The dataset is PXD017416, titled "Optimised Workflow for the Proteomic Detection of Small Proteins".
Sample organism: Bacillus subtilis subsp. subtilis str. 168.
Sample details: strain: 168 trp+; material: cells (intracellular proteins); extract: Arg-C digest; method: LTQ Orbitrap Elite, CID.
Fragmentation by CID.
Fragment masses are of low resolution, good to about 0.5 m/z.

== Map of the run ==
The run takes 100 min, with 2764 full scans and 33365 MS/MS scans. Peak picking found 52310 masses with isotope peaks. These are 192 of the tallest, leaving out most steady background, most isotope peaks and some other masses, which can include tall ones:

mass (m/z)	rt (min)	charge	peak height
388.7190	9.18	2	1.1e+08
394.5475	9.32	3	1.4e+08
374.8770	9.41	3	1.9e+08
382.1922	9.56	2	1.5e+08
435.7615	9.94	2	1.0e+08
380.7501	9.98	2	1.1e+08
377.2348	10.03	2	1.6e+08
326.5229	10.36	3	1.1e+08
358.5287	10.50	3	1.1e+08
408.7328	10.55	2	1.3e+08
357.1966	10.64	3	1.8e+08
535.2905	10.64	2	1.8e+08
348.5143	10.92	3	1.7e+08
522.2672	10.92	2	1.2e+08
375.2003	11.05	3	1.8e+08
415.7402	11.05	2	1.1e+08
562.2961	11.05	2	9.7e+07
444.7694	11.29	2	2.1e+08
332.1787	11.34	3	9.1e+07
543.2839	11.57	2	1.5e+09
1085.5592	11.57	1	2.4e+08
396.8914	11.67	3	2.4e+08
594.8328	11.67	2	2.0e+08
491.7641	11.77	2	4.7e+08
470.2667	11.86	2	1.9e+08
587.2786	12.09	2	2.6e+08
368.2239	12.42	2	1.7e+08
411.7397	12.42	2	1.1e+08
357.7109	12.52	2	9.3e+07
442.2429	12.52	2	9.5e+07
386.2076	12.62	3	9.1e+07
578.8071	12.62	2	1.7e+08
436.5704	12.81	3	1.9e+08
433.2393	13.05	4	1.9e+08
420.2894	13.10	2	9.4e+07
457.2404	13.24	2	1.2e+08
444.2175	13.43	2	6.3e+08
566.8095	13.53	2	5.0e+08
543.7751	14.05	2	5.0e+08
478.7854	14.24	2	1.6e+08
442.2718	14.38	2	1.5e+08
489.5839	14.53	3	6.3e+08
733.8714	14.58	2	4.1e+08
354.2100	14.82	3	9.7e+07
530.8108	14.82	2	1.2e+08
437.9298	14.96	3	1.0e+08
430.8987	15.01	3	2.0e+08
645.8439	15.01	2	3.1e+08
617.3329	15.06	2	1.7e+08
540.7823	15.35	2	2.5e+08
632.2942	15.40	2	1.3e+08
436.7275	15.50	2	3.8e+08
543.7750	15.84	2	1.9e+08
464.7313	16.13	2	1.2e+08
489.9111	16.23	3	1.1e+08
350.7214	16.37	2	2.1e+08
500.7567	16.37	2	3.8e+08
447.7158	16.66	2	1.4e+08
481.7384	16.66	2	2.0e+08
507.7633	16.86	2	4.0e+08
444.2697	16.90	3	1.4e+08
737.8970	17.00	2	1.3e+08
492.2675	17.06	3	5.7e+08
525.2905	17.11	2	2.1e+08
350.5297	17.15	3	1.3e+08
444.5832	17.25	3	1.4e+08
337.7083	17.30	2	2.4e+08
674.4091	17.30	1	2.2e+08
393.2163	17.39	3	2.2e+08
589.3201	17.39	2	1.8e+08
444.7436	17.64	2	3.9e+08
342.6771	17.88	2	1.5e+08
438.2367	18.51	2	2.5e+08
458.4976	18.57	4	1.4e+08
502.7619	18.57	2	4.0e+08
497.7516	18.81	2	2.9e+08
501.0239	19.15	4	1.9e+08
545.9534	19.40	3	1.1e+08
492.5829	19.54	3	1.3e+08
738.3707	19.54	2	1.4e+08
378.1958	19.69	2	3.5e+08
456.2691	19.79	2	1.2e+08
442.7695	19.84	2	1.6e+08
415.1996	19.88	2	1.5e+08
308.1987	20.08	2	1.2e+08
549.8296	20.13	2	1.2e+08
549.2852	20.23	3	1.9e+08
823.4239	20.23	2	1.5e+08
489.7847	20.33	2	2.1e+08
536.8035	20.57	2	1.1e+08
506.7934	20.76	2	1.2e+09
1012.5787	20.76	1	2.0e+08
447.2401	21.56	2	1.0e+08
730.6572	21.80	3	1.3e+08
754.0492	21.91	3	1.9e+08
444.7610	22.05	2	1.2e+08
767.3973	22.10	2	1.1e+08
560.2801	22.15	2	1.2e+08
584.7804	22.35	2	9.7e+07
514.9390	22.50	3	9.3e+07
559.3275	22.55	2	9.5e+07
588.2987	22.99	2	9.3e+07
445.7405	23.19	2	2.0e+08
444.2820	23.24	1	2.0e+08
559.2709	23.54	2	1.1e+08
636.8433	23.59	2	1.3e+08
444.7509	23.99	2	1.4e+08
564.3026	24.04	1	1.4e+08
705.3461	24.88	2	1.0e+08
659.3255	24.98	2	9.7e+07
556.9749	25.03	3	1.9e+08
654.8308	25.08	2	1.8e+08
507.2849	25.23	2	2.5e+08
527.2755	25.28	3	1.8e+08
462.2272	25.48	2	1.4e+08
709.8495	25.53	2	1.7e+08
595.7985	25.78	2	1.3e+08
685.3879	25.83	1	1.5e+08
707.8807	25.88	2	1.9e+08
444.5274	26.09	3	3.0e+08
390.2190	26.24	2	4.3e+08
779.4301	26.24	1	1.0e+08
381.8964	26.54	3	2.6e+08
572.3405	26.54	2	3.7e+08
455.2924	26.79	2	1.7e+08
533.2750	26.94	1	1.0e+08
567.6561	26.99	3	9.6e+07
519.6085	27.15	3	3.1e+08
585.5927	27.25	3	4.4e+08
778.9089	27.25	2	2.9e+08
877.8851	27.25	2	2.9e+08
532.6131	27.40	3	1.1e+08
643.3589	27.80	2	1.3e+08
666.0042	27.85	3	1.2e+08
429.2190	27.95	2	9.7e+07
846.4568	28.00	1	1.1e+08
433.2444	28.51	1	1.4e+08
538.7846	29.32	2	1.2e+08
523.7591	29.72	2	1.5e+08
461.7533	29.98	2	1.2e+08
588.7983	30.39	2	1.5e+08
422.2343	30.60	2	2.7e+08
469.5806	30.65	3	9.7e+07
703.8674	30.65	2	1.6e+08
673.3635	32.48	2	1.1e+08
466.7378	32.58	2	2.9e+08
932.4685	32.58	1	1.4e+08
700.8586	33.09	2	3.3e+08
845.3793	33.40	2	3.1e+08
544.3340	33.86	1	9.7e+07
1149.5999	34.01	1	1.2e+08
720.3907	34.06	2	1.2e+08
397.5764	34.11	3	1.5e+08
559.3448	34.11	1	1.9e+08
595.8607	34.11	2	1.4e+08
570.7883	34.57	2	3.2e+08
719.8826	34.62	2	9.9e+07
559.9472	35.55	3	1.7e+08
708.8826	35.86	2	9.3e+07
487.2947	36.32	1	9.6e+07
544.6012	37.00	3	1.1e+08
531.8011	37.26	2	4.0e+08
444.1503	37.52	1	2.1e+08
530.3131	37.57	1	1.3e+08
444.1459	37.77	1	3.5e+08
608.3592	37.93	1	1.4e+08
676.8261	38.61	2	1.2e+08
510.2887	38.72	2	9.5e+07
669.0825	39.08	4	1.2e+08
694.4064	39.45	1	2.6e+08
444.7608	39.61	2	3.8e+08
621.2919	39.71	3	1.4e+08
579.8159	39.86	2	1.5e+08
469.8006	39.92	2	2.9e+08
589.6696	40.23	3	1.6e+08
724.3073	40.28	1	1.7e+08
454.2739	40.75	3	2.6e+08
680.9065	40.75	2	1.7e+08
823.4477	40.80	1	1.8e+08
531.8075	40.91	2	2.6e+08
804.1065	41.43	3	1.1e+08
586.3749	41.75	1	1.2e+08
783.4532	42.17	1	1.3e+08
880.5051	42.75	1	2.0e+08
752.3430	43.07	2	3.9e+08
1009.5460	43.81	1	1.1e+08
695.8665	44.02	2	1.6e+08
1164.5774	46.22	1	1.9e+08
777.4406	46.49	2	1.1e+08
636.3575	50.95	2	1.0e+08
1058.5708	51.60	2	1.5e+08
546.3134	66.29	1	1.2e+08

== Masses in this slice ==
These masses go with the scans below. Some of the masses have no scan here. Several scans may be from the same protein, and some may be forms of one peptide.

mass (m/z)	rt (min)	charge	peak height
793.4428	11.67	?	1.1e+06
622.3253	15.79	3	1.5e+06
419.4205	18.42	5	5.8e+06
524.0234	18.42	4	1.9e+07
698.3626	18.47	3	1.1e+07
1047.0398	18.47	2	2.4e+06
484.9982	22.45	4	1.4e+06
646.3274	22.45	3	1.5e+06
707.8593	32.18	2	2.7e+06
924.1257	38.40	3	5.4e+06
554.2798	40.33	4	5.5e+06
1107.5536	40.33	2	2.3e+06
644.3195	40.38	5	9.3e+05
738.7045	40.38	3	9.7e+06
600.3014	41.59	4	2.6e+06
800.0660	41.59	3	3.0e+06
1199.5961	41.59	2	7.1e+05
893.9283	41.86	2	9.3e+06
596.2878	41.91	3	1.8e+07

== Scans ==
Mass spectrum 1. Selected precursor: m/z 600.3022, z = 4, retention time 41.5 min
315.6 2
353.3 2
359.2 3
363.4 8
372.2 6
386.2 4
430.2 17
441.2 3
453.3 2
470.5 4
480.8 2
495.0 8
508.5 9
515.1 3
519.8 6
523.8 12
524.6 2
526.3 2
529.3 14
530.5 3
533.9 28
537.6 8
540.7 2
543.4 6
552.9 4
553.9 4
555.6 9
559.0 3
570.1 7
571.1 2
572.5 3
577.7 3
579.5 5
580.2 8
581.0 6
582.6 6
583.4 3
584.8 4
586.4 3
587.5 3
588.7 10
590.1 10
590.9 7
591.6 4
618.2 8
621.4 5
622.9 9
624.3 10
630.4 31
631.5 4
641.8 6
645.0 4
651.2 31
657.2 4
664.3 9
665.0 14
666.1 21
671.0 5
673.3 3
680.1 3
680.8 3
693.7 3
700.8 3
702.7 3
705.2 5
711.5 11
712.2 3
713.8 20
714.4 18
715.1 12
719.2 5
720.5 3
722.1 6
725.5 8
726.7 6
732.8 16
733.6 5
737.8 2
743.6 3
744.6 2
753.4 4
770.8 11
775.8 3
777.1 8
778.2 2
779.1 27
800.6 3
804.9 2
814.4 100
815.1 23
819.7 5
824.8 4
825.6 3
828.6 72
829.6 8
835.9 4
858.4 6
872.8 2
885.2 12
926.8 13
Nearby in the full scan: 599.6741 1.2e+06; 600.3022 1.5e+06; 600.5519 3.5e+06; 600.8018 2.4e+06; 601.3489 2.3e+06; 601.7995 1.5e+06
Peak annotations: y(3) +RPS at 359.2, y(4) +A at 430.2, y(5) +V at 529.3, y(6) +T at 630.4, y(13)++ at 714.4, b(3) +TFH at 386.2, b(7) at 858.4, b(11)++ at 664.3, b(13)++ +DN at 779.1, b(14)++ +V at 828.6, b(15)++ +L at 885.2, b(16)+++ +T at 624.3, y(7)-H2O at 725.5, y(5) M+1 at 530.5, y(6) M+1 at 631.5
Rank 1: TFHPDMEIKVEDNVLTVARPS
Posterior probability: 0.99
Source protein: Large ribosomal subunit protein uL6 (rplF, P46898)

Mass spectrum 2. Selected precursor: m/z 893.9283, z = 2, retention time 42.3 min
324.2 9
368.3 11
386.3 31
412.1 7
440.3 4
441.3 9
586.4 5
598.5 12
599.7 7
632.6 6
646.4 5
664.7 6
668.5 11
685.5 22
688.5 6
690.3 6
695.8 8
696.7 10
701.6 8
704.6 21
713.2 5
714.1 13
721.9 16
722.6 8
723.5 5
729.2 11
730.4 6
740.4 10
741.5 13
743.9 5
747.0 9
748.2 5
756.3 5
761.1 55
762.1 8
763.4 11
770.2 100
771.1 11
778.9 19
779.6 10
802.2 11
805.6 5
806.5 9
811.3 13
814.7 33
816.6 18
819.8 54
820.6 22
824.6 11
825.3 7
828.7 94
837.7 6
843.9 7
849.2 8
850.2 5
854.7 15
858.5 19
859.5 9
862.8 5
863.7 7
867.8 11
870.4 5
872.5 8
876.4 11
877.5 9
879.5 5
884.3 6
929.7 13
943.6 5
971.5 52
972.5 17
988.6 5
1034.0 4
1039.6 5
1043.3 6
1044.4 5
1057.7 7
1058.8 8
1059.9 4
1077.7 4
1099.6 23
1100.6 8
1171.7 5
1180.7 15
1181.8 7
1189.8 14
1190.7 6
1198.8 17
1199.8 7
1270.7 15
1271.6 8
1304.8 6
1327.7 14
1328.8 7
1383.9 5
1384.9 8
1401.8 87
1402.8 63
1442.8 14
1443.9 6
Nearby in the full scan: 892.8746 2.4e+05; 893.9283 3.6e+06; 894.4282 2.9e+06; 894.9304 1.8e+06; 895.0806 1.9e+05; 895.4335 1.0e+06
Compared with scan 1, the neutral mass is about 611.34 Da lighter. The peaks in common include that scan's b(3), b(7), b(13)++ and b(14)++.
Peak annotations: y(6) at 688.5, y(7) +K at 816.6, y(8) +I at 929.7, y(10) +ME at 1189.8, y(11) +D at 1304.8, y(12) +P at 1401.8, y(13)++ +H at 770.2, b(3) +TFH at 386.3, b(5) +PD at 598.5, b(7) +ME at 858.5, b(8) +I at 971.5, b(9) +K at 1099.6, b(10) +V at 1198.8, b(11) +E at 1327.7, b(12) +D at 1442.8, b(13)++ +N at 778.9, b(14)++ +V at 828.7, y(10)-H2O at 1171.7, y(12)-H2O at 1383.9, y(13)-H2O++ at 761.1, b(3)-H2O at 368.3, b(10)-H2O at 1180.7, b(7) M+1 at 859.5, b(8) M+1 at 972.5, b(9) M+1 at 1100.6, b(10)-H2O M+1 at 1181.8, y(10) M+1 at 1190.7, b(10) M+1 at 1199.8, b(11) M+1 at 1328.8, y(12) M+1 at 1402.8, b(12) M+1 at 1443.9
Rank 1: TFHPDMEIKVEDNVL
Posterior probability: 0.99
Source protein: Large ribosomal subunit protein uL6 (rplF, P46898)

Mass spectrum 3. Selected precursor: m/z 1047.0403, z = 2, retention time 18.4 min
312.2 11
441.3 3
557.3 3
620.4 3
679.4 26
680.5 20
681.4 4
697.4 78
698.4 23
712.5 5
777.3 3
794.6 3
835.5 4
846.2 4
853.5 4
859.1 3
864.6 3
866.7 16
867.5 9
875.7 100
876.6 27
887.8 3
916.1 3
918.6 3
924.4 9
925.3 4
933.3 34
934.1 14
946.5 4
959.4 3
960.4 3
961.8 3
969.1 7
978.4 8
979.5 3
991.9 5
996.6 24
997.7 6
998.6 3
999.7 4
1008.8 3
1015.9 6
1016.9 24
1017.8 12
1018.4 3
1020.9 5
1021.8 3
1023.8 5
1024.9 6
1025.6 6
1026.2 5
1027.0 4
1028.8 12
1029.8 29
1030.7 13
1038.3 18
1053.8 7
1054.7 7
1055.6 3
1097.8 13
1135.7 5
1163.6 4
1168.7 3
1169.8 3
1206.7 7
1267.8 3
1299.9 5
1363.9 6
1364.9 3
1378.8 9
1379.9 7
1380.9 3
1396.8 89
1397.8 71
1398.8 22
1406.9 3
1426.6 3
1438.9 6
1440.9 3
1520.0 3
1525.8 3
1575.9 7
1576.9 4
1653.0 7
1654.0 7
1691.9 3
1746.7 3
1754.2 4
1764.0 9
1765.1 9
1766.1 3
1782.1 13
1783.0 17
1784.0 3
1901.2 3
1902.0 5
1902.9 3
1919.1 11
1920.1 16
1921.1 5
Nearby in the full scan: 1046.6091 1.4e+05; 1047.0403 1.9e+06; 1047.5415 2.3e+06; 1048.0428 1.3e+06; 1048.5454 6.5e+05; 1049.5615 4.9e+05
Peak annotations: y(2) +HR at 312.2, y(5) +QKE at 697.4, y(8) +PSD at 996.6, y(12)++ at 712.5, y(15)++ +NVL at 875.7, y(16)++ +D at 933.3, b(5) at 557.3, b(10) at 1097.8, b(13) +PSD at 1396.8, b(15) +QK at 1653.0, b(16) +E at 1782.1, b(17) +H at 1919.1, y(5)-H2O at 679.4, y(9)-NH3 at 1135.7, y(10)-NH3 at 1206.7, y(12)-NH3 at 1406.9, y(15)-H2O++ at 866.7, b(8)-NH3 at 853.5, b(13)-H2O at 1378.8, b(16)-H2O at 1764.0, b(17)-NH3 at 1902.0, b(9)-NH3 or y(16)-H2O++ at 924.4, precursor-H2O++ at 1038.3, y(5) M+1 at 698.4, b(13)-H2O M+1 at 1379.9, b(13) M+1 at 1397.8, b(15) M+1 at 1654.0, b(16)-H2O M+1 at 1765.1, b(16) M+1 at 1783.0, b(17)-NH3 M+1 at 1902.9, b(17) M+1 at 1920.1
Rank 1: VEDNVLTVARPSDQKEHR
Posterior probability: 0.99
Source protein: Large ribosomal subunit protein uL6 (rplF, P46898)

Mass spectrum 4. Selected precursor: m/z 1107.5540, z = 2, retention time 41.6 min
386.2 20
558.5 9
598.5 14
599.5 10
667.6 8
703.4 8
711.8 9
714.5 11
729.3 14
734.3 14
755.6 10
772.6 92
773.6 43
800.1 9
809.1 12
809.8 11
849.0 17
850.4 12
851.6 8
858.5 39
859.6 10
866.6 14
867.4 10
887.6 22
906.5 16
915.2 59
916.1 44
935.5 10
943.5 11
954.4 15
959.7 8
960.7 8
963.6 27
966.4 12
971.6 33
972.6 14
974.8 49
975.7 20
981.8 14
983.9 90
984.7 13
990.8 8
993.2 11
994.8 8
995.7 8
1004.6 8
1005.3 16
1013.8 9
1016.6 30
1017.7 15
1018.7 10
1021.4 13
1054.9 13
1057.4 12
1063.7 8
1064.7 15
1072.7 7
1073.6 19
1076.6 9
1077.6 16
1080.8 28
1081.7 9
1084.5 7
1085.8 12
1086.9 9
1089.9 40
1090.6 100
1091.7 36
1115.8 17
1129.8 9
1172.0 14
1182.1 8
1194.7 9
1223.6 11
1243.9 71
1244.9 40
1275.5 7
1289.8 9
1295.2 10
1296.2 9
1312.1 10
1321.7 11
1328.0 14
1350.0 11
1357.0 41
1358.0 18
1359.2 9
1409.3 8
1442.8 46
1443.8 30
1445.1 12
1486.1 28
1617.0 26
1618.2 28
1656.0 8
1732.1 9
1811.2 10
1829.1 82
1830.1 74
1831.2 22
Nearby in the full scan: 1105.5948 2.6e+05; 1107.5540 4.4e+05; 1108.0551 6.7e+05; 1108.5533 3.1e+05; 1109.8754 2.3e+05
Compared with scan 2, this peptide measures about 427.25 Da heavier. The peaks in common include scan 2's b(5), b(7), b(8) and b(12). Moved by the same mass: that scan's y(6) to 1115.8 (y(10) here), y(7) to 1243.9 (y(11) here), y(8) to 1357.0 (y(12) here), y(10) to 1617.0 (y(14) here), y(11) to 1732.1 (y(15) here).
Peak annotations: y(7) at 772.6, y(8) +D at 887.6, y(9) +E at 1016.6, y(10) +V at 1115.8, y(10)++ at 558.5, y(11) +K at 1243.9, y(12) +I at 1357.0, y(13) +E at 1486.1, y(14) +M at 1617.0, y(14)++ at 809.1, y(15) +D at 1732.1, y(15)++ at 866.6, y(16) +P at 1829.1, y(16)++ at 915.2, y(17)++ +H at 983.9, y(18)++ +F at 1057.4, b(5) at 598.5, b(7) +ME at 858.5, b(8) +I at 971.6, b(12) at 1442.8, b(14) +NV at 1656.0, y(7)-NH3 at 755.6, y(17)-H2O++ at 974.8, a(8) at 943.5, y(7) M+1 at 773.6, b(7) M+1 at 859.6, b(8) M+1 at 972.6, y(9) M+1 at 1017.7, y(11) M+1 at 1244.9, y(12) M+1 at 1358.0, b(12) M+1 at 1443.8, y(16) M+1 at 1830.1
Rank 1: TFHPDMEIKVEDNVLTVAR
Posterior probability: 0.99
Source protein: Large ribosomal subunit protein uL6 (rplF, P46898)

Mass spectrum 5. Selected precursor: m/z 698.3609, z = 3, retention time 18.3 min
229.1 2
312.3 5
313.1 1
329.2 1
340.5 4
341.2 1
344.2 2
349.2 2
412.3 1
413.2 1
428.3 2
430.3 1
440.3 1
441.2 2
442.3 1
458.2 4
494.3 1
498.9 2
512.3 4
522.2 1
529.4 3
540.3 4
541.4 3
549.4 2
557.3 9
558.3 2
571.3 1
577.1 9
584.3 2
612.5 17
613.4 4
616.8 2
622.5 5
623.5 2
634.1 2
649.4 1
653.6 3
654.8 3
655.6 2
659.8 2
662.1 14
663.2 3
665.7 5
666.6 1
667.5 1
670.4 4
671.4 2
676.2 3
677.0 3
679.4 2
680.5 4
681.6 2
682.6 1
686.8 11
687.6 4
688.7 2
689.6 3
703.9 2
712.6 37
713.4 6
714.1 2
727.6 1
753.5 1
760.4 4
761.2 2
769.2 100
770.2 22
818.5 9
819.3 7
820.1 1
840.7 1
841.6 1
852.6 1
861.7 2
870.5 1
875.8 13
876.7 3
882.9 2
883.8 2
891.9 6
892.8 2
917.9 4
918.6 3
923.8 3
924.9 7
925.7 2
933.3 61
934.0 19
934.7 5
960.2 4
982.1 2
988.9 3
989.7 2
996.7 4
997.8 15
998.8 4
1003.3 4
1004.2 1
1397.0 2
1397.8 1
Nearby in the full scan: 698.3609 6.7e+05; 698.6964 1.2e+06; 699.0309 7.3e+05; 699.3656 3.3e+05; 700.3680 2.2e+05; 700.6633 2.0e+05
The same neutral mass as scan 3, in a different charge state and at about the same time. Shared peaks include that scan's b(5), y(2), y(8), y(12)++, y(15)++ and y(16)++.
Peak annotations: y(2) +HR at 312.3, y(8) at 996.7, y(9)++ +R at 577.1, y(10)++ +A at 612.5, y(11)++ +V at 662.1, y(12)++ +T at 712.6, y(13)++ +L at 769.2, y(15)++ +NV at 875.8, y(16)++ +D at 933.3, y(17)++ +E at 997.8, b(3) +VED at 344.2, b(4) +N at 458.2, b(5) +V at 557.3, b(6) +L at 670.4, b(10)++ at 549.4, b(17)++ at 960.2, y(5)-H2O at 679.4, b(5) M+1 at 558.3
Rank 1: VEDNVLTVARPSDQKEHR
Posterior probability: 0.99
Source protein: Large ribosomal subunit protein uL6 (rplF, P46898)

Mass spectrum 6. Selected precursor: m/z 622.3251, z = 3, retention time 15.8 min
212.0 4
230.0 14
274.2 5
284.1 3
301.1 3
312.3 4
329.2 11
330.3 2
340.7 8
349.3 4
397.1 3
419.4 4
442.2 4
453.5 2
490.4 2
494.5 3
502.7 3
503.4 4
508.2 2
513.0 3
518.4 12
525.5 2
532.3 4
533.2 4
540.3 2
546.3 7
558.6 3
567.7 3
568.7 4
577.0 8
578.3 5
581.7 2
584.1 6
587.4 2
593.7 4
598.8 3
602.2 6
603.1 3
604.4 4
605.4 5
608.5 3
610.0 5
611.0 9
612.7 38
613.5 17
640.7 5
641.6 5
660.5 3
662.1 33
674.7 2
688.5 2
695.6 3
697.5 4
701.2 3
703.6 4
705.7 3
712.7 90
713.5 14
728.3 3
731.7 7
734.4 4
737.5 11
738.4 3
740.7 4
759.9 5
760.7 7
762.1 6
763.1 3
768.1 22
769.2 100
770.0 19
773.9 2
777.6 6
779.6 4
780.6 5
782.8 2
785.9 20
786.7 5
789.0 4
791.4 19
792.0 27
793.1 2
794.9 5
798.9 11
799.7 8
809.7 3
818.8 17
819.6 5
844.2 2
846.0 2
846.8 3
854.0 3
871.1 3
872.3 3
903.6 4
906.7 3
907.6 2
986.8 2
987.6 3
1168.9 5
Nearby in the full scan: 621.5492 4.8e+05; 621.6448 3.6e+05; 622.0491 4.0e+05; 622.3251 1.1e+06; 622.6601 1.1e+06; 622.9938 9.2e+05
Against scan 5, the neutral mass is about 228.11 Da lighter. Shared peaks include that scan's y(10)++, y(11)++, y(12)++ and y(13)++. Shifted by that mass, divided by the ion's charge: that scan's b(4) to 230.0 (b(2) here), b(5) to 329.2 (b(3) here), b(6) to 442.2 (b(4) here), y(16)++ to 818.8 (y(14)++ here).
Peak annotations: y(5) at 697.5, y(10)++ at 612.7, y(11)++ +V at 662.1, y(12)++ +T at 712.7, y(13)++ +L at 769.2, y(14)++ +V at 818.8, b(2) +DN at 230.0, b(3) +V at 329.2, b(4) +L at 442.2, b(10)-H2O++ at 518.4
Rank 1: DNVLTVARPSDQKEHR
Posterior probability: 0.99
Source protein: Large ribosomal subunit protein uL6 (rplF, P46898)

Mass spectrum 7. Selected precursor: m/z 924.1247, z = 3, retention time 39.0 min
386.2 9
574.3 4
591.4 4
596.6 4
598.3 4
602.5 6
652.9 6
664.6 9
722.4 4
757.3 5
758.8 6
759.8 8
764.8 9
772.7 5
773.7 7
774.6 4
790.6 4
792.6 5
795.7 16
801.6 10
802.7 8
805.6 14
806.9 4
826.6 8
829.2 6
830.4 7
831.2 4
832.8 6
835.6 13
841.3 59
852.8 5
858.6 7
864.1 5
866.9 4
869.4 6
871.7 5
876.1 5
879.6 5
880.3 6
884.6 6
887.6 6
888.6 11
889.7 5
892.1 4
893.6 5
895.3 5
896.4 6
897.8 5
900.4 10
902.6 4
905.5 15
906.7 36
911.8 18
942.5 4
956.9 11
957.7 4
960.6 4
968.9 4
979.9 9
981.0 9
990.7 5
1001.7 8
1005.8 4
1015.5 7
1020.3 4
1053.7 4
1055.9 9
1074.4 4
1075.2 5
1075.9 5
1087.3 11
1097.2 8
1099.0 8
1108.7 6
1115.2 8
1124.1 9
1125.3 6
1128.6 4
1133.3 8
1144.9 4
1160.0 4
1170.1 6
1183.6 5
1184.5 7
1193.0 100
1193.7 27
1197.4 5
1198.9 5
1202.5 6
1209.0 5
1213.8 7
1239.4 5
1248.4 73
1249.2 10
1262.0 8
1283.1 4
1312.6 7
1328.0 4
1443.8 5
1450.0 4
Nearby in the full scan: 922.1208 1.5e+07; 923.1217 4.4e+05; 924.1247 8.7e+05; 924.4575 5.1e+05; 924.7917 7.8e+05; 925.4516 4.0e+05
Compared with scan 4, the neutral mass is about 556.26 Da heavier. Recurring here: that scan's b(5). Moved by the same mass, divided by the ion's charge: that scan's y(8) to 1443.8 (y(13) here), y(14)++ to 1087.3 (y(19)++ here), y(16)++ to 1193.0 (y(21)++ here).
Peak annotations: y(5) at 574.3, y(7) +AR at 801.6, y(9) +TV at 1001.7, y(11) +VL at 1213.8, y(13) +DN[Deamidated] at 1443.8, y(17)++ at 956.9, y(19)++ +ME at 1087.3, y(21)++ +PD at 1193.0, b(3) +TFH at 386.2, b(5) +PD at 598.3, b(11)++ at 664.6, b(22)++ at 1248.4, y(22)+++ or b(7)-NH3 at 841.3, y(8) or y(16)++ at 900.4
Rank 1: TFHPDMEIKVEDN[Deamidated]VLTVARPSDQK
Posterior probability: 0.70
Source protein: Large ribosomal subunit protein uL6 (rplF, P46898), if the peptide is right

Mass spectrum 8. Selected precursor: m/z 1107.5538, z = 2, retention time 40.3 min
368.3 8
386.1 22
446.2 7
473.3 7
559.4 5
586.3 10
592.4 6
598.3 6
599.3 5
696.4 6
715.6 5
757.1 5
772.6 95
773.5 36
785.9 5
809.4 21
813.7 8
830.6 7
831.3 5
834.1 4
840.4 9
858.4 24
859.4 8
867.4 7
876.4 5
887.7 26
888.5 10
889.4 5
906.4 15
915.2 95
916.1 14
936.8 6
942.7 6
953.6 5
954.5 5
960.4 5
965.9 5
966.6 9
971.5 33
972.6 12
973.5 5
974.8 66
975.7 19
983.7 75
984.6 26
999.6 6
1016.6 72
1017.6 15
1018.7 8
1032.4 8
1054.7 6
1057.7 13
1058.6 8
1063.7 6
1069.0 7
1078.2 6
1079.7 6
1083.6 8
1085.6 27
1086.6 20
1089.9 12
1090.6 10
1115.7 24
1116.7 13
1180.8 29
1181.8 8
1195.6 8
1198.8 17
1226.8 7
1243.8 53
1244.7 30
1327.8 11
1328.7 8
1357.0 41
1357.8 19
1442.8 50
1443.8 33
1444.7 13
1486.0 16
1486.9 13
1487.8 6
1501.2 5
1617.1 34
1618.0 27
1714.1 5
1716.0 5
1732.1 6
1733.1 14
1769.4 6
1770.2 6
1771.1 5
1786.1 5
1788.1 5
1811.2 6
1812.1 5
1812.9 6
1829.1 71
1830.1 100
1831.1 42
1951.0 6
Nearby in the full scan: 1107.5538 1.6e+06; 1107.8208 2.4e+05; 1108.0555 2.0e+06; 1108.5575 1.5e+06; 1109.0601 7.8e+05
The same precursor as scan 4. The peaks in common include scan 4's y(11), y(12), y(13), y(14), y(15), y(16), y(16)++ and y(17)++.
Peak annotations: y(5) at 559.4, y(7) +NV at 772.6, y(8) +D at 887.7, y(9) +E at 1016.6, y(10) +V at 1115.7, y(11) +K at 1243.8, y(12) +I at 1357.0, y(13) +E at 1486.0, y(14) +M at 1617.1, y(15) +D at 1732.1, y(16) +P at 1829.1, y(16)++ at 915.2, y(17)++ +H at 983.7, b(3) +TFH at 386.1, b(5) +PD at 598.3, b(7) +ME at 858.4, b(8) +I at 971.5, b(10) +KV at 1198.8, b(11) +E at 1327.8, b(12) +D at 1442.8, y(9)-NH3 at 999.6, y(11)-NH3 at 1226.8, y(17)-H2O++ at 974.8, b(3)-H2O at 368.3, b(7)-H2O at 840.4, b(8)-H2O at 953.6, b(10)-H2O at 1180.8, b(17)-H2O at 1951.0, a(7) at 830.6, y(7) M+1 at 773.5, b(7) M+1 at 859.4, y(8) M+1 at 888.5, b(8) M+1 at 972.6, y(9) M+1 at 1017.6, y(10) M+1 at 1116.7, b(10)-H2O M+1 at 1181.8, y(11) M+1 at 1244.7, b(11) M+1 at 1328.7, y(12) M+1 at 1357.8, b(12) M+1 at 1443.8, y(13) M+1 at 1486.9, y(14) M+1 at 1618.0
Rank 1: TFHPDMEIKVEDNVLTVAR
Posterior probability: 0.99
Source protein: Large ribosomal subunit protein uL6 (rplF, P46898)

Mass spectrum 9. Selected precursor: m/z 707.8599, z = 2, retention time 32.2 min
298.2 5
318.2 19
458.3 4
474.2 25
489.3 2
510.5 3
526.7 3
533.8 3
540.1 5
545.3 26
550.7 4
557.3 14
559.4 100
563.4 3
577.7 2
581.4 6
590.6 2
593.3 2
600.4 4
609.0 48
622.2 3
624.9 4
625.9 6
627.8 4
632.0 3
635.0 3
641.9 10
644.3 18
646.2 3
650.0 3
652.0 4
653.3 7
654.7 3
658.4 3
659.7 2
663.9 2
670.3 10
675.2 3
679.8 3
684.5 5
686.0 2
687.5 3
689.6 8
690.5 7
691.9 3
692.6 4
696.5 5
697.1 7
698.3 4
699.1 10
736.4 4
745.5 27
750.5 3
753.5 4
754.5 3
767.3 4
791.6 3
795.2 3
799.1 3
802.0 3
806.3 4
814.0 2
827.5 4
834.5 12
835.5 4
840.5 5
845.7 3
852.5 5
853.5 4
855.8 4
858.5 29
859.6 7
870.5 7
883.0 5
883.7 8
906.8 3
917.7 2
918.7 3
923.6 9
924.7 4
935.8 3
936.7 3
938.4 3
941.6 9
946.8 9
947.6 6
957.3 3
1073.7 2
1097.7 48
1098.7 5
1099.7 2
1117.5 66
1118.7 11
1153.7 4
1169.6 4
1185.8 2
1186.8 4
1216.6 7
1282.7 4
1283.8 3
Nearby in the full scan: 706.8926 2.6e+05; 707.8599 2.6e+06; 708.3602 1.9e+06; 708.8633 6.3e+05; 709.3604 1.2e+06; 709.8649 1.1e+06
Compared with scan 5, the neutral mass is about 678.36 Da lighter. The peaks in common include that scan's b(4), b(5) and b(6). Shifted by that mass: scan 5's y(8) to 318.2 (y(3) here).
Peak annotations: y(3) +PSD at 318.2, y(4) +R at 474.2, y(5) +A at 545.3, y(6) +V at 644.3, y(7) +T at 745.5, y(8) +L at 858.5, b(4) at 458.3, b(5) +V at 557.3, b(6) +L at 670.3, b(8) +TV at 870.5, b(9) +A at 941.6, b(10) +R at 1097.7, y(8)-H2O at 840.5, y(11)-NH3 at 1169.6, b(7)-H2O at 753.5, b(8)-H2O at 852.5, b(9)-H2O at 923.6, precursor-H2O++ at 699.1, y(8) M+1 at 859.6, b(9)-H2O M+1 at 924.7, b(10) M+1 at 1098.7
Rank 1: VEDNVLTVARPSD
Posterior probability: 0.99
Source protein: Large ribosomal subunit protein uL6 (rplF, P46898)

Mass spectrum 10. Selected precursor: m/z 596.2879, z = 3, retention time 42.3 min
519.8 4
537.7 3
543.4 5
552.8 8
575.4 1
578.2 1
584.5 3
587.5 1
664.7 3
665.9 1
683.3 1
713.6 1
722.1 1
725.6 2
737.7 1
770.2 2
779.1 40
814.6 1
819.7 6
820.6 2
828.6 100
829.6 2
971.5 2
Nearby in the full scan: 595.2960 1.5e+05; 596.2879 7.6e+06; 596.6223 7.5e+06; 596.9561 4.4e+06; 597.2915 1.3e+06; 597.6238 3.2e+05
Against scan 1, the neutral mass is about 611.34 Da lighter. Recurring here: that scan's b(11)++, b(13)++ and b(14)++.
Peak annotations: b(11)++ at 664.7, b(13)++ +DN at 779.1, b(13)+++ at 519.8, b(14)++ +V at 828.6, b(14)+++ at 552.8
Rank 1: TFHPDMEIKVEDNVL
Posterior probability: 0.85
Source protein: Large ribosomal subunit protein uL6 (rplF, P46898)

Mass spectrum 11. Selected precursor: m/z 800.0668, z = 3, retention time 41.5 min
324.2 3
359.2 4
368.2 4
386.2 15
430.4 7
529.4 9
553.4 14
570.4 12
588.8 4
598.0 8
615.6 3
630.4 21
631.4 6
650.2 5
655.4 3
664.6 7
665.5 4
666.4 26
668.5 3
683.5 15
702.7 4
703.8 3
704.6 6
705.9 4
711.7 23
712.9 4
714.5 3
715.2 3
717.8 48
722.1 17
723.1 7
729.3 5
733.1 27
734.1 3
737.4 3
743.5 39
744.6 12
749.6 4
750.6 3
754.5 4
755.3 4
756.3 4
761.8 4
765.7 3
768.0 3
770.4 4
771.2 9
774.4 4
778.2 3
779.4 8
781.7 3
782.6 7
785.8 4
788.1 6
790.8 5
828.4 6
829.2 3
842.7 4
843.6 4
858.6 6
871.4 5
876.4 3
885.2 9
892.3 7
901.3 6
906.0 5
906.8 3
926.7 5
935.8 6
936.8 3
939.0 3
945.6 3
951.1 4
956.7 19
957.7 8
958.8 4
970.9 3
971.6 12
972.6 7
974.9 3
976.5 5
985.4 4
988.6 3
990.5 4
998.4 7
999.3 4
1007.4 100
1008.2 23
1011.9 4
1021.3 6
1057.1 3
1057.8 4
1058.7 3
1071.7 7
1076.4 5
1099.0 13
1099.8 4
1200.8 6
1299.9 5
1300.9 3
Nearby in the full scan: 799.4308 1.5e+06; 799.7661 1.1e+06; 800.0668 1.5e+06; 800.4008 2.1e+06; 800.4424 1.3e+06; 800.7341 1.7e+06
The same neutral mass as scan 1, at another charge and at about the same time. Shared peaks include scan 1's b(3), b(15)++, y(3), y(4), y(5), y(6) and y(13)++.
Peak annotations: y(3) +RPS at 359.2, y(4) +A at 430.4, y(5) +V at 529.4, y(6) +T at 630.4, y(7) +L at 743.5, y(8) +V at 842.7, y(9) +N at 956.7, y(10) +D at 1071.7, y(13)++ +KVE at 714.5, y(14)++ +I at 771.2, y(18)++ at 1007.4, y(19)+++ +H at 717.8, b(3) +TFH at 386.2, b(6) +PDM at 729.3, b(8) +EI at 971.6, b(12)++ at 722.1, b(15)++ +NVL at 885.2, b(19)++ at 1099.0, b(19)+++ at 733.1, b(3)-H2O at 368.2, a(5) at 570.4, y(19)-H2O+++ or y(19)-NH3+++ at 711.7, y(6) M+1 at 631.4, y(7) M+1 at 744.6, y(9) M+1 at 957.7, b(8) M+1 at 972.6
Rank 1: TFHPDMEIKVEDNVLTVARPS
Posterior probability: 0.99
Source protein: Large ribosomal subunit protein uL6 (rplF, P46898)

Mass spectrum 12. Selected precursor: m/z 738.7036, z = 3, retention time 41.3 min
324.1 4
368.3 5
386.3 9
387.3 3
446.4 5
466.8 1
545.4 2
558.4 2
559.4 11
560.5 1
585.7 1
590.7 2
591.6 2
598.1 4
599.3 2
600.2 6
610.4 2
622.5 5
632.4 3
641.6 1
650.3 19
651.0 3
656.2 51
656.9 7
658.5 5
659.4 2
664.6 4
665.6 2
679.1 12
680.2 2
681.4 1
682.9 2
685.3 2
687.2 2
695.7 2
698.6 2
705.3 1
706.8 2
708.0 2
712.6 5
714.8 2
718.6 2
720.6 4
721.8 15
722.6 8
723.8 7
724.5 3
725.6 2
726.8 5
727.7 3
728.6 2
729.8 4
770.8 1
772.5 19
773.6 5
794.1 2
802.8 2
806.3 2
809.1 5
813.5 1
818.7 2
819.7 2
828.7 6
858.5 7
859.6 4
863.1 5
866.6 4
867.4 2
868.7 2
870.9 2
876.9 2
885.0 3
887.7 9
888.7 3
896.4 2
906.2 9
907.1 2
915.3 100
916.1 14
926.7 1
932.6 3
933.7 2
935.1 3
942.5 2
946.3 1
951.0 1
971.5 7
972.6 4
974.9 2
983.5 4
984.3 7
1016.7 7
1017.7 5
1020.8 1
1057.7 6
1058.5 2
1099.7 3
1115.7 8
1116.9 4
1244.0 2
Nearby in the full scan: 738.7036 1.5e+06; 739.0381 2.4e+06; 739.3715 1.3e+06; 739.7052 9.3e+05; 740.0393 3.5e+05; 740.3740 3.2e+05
Same neutral mass as scan 8, in a different charge state. Shared peaks include scan 8's b(7), b(8), y(5), y(7), y(8), y(9), y(10) and y(16)++.
Peak annotations: y(4) at 446.4, y(5) +L at 559.4, y(6) +V at 658.5, y(7) +N at 772.5, y(8) +D at 887.7, y(9) +E at 1016.7, y(10) +V at 1115.7, y(11)++ +K at 622.5, y(12)++ +I at 679.1, y(14)++ +ME at 809.1, y(15)++ +D at 866.6, y(16)++ +P at 915.3, y(17)+++ +H at 656.2, b(3) +TFH at 386.3, b(7) at 858.5, b(8) +I at 971.5, b(9) +K at 1099.7, b(12)++ +VED at 721.8, b(15)++ +NVL at 885.0, y(16)-H2O++ at 906.2, y(17)-H2O+++ at 650.3, b(3)-H2O at 368.3, b(3) M+1 at 387.3, y(5) M+1 at 560.5, y(6) M+1 at 659.4, y(7) M+1 at 773.6, b(7) M+1 at 859.6, y(8) M+1 at 888.7, b(8) M+1 at 972.6, y(9) M+1 at 1017.7, y(10) M+1 at 1116.9
Rank 1: TFHPDMEIKVEDNVLTVAR
Posterior probability: 0.99
Source protein: Large ribosomal subunit protein uL6 (rplF, P46898)

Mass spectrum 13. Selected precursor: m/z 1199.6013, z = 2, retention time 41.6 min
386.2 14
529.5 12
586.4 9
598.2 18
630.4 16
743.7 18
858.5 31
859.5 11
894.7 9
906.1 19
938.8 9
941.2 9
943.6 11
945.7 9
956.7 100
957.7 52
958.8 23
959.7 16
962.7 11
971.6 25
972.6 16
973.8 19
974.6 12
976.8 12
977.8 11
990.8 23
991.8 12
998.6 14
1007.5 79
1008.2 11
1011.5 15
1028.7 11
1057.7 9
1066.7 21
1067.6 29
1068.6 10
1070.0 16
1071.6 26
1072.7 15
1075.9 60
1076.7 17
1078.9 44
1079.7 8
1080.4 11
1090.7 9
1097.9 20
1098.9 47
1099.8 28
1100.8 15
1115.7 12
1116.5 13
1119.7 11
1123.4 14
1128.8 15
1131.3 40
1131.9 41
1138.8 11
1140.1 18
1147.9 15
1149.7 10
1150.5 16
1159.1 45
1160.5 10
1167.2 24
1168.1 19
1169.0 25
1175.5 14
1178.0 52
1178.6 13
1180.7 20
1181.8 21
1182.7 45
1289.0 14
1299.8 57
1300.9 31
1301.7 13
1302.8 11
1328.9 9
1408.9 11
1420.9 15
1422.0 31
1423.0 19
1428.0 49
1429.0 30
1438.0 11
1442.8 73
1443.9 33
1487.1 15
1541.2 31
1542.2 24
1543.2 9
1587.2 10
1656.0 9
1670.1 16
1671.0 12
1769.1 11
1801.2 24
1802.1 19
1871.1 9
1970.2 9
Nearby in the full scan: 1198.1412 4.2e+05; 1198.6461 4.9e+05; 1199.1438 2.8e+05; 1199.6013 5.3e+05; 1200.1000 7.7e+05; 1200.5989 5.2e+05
The same neutral mass as scan 1, at another charge and at about the same time. Shared peaks include that scan's b(3), b(7), y(5) and y(6).
Peak annotations: y(5) at 529.5, y(6) +T at 630.4, y(7) +L at 743.7, y(9) +NV at 956.7, y(12) +VED at 1299.8, y(13) +K at 1428.0, y(14) +I at 1541.2, y(15) +E at 1670.1, y(16) +M at 1801.2, y(18)++ +PD at 1007.5, y(19)++ +H at 1075.9, b(3) +TFH at 386.2, b(7) at 858.5, b(8) +I at 971.6, b(12) at 1442.8, b(14) +NV at 1656.0, b(15) +L at 1769.1, b(19)++ at 1098.9, b(10)-H2O at 1180.7, b(10)-NH3 at 1181.8, a(8) at 943.6, y(10) or a(9) at 1071.6, b(7) M+1 at 859.5, y(9) M+1 at 957.7, b(8) M+1 at 972.6, y(12) M+1 at 1300.9, y(13) M+1 at 1429.0, b(12) M+1 at 1443.9, y(14) M+1 at 1542.2, y(15) M+1 at 1671.0, y(16) M+1 at 1802.1
Rank 1: TFHPDMEIKVEDNVLTVARPS
Posterior probability: 0.99
Source protein: Large ribosomal subunit protein uL6 (rplF, P46898)

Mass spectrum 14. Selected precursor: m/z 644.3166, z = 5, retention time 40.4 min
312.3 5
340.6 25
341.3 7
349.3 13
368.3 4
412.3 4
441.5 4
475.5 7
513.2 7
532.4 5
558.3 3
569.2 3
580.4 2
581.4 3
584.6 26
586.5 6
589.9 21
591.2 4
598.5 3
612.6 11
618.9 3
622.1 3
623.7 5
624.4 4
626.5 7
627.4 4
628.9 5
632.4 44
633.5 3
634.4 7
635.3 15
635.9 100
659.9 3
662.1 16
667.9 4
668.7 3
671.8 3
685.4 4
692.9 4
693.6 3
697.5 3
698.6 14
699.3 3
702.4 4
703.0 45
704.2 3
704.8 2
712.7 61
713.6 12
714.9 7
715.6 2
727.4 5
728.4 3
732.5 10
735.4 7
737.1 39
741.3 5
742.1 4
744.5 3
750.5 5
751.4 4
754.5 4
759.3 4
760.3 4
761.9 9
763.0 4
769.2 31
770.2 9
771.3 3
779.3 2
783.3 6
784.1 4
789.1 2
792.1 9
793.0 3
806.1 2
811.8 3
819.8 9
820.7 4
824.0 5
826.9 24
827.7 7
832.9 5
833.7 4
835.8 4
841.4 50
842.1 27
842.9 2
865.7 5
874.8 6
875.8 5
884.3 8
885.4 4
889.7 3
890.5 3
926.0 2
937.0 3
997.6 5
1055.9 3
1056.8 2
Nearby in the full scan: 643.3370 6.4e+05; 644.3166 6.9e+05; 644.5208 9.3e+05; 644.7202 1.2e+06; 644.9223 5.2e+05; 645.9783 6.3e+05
Against scan 5, the neutral mass is about 1124.49 Da heavier. The peaks in common include that scan's y(11)++, y(12)++ and y(13)++.
Peak annotations: y(5)++ at 349.3, y(11)++ at 662.1, y(12)++ +T at 712.7, y(13)++ +L at 769.2, y(18)+++ at 698.6, b(3) +[Delta:H(2)C(2)]-TFH at 412.3, b(5) +PD at 624.4, b(7) +ME at 884.3, b(13)++ at 792.1, y(10)++ or b(10)++ at 612.6, b(14)++ or b(22)+++ at 841.4, b(7) M+1 at 885.4
Rank 1: [Delta:H(2)C(2)]-TFHPDMEIKVEDNVLTVARPSDQKEHR
Posterior probability: 0.70
Source protein: Large ribosomal subunit protein uL6 (rplF, P46898), if the peptide is right

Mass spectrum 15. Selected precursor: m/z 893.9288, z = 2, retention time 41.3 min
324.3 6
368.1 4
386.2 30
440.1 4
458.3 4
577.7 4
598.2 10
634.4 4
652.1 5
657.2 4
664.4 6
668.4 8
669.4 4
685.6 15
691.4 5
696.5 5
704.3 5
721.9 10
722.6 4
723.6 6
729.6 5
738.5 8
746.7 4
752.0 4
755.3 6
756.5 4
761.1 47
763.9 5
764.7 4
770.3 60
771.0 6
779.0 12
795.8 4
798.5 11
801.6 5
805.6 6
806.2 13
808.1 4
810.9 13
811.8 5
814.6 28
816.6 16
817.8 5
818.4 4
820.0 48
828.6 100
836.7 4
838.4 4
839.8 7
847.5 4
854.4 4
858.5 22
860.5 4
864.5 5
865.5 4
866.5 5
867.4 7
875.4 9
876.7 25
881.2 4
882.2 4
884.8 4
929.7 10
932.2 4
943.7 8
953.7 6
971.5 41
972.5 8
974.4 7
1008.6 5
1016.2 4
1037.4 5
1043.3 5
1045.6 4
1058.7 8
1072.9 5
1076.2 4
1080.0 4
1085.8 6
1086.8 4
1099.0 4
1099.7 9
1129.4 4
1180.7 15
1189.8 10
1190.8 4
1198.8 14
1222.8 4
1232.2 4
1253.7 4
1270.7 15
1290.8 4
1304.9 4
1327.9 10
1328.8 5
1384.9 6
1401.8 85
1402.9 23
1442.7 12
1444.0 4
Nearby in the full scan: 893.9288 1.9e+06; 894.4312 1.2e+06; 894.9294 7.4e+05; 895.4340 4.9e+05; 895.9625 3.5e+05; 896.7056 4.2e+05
The same precursor as scan 2. Shared peaks include that scan's b(13)++, b(14)++, y(7), y(8), y(10), y(11), y(12) and y(13)++.
Peak annotations: y(7) at 816.6, y(8) +I at 929.7, y(9) +E at 1058.7, y(10) +M at 1189.8, y(11) +D at 1304.9, y(12) +P at 1401.8, y(13)++ +H at 770.3, b(3) +TFH at 386.2, b(5) +PD at 598.2, b(6) +M at 729.6, b(7) +E at 858.5, b(8) +I at 971.5, b(9) +K at 1099.7, b(10) +V at 1198.8, b(11) +E at 1327.9, b(12) +D at 1442.7, b(12)++ at 721.9, b(13)++ +N at 779.0, b(14)++ +V at 828.6, y(7)-H2O at 798.5, y(13)-H2O++ at 761.1, b(10)-H2O at 1180.7, b(8) M+1 at 972.5, y(10) M+1 at 1190.8, b(11) M+1 at 1328.8, y(12) M+1 at 1402.9
Rank 1: TFHPDMEIKVEDNVL
Posterior probability: 0.99
Source protein: Large ribosomal subunit protein uL6 (rplF, P46898)

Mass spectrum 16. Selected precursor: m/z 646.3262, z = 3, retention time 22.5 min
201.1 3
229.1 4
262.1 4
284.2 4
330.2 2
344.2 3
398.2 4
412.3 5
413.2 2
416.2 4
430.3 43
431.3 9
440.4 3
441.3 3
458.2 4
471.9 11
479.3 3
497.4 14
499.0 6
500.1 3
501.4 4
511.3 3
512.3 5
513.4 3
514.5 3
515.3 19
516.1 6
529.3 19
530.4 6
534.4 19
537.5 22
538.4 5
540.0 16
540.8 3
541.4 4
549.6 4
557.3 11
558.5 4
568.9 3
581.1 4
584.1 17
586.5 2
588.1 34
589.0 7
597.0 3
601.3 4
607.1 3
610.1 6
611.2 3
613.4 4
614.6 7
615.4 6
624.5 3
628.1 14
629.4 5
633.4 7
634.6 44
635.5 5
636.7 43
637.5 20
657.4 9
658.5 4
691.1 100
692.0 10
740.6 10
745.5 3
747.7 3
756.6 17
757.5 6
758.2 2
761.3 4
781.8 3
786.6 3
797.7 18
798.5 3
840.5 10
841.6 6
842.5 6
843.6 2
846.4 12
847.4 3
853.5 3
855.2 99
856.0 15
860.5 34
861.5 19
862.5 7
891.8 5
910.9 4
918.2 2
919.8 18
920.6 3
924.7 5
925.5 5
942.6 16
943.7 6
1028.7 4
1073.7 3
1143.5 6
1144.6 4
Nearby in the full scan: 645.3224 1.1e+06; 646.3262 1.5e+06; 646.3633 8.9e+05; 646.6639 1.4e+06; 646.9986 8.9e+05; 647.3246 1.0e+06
Compared with scan 5, the neutral mass is about 156.10 Da lighter. Recurring here: that scan's b(3), b(4) and b(5). Moved by the same mass, divided by the ion's charge: that scan's y(8) to 840.5 (y(7) here), y(10)++ to 534.4 (y(9)++ here), y(11)++ to 584.1 (y(10)++ here), y(12)++ to 634.6 (y(11)++ here), y(13)++ to 691.1 (y(12)++ here).
Peak annotations: y(7) at 840.5, y(9)++ +AR at 534.4, y(10)++ +V at 584.1, y(11)++ +T at 634.6, y(12)++ +L at 691.1, y(13)++ +V at 740.6, y(14)++ +N at 797.7, y(15)++ +D at 855.2, y(16)++ +E at 919.8, b(2) +VE at 229.1, b(3) +D at 344.2, b(4) +N at 458.2, b(5) +V at 557.3, a(2) at 201.1, a(4) at 430.3, a(5) at 529.3, y(15)-NH3++ or y(15)-H2O++ at 846.4, b(5) M+1 at 558.5, y(7) M+1 at 841.6
Rank 1: VEDNVLTVARPSDQKEH
Posterior probability: 0.99
Source protein: Large ribosomal subunit protein uL6 (rplF, P46898)

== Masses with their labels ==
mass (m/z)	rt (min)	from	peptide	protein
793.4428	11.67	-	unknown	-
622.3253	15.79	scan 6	DNVLTVARPSDQKEHR	rplF
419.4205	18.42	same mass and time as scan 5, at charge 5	VEDNVLTVARPSDQKEHR	rplF
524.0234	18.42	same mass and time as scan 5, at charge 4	VEDNVLTVARPSDQKEHR	rplF
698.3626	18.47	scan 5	VEDNVLTVARPSDQKEHR	rplF
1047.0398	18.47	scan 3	VEDNVLTVARPSDQKEHR	rplF
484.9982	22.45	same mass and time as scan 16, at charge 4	VEDNVLTVARPSDQKEH	rplF
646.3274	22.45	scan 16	VEDNVLTVARPSDQKEH	rplF
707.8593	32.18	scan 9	VEDNVLTVARPSD	rplF
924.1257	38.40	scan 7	TFHPDMEIKVEDN[Deamidated]VLTVARPSDQK (uncertain)	rplF, if the peptide is right
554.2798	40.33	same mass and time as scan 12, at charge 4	TFHPDMEIKVEDNVLTVAR	rplF
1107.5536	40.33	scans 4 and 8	TFHPDMEIKVEDNVLTVAR	rplF
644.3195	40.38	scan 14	[Delta:H(2)C(2)]-TFHPDMEIKVEDNVLTVARPSDQKEHR (uncertain)	rplF, if the peptide is right
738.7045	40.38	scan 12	TFHPDMEIKVEDNVLTVAR	rplF
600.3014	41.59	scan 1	TFHPDMEIKVEDNVLTVARPS	rplF
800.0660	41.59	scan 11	TFHPDMEIKVEDNVLTVARPS	rplF
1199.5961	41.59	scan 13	TFHPDMEIKVEDNVLTVARPS	rplF
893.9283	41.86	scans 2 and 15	TFHPDMEIKVEDNVL	rplF
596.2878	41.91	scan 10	TFHPDMEIKVEDNVL	rplF

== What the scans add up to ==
- Scans 1, 2, 3, 4, 5, 6, 8, 9, 10, 11, 12, 13, 15 and 16: 7 peptides of Large ribosomal subunit protein uL6 (rplF, P46898). These scans cover residues 37-63 of its 179 residues. Scans 7 and 14 may belong here too.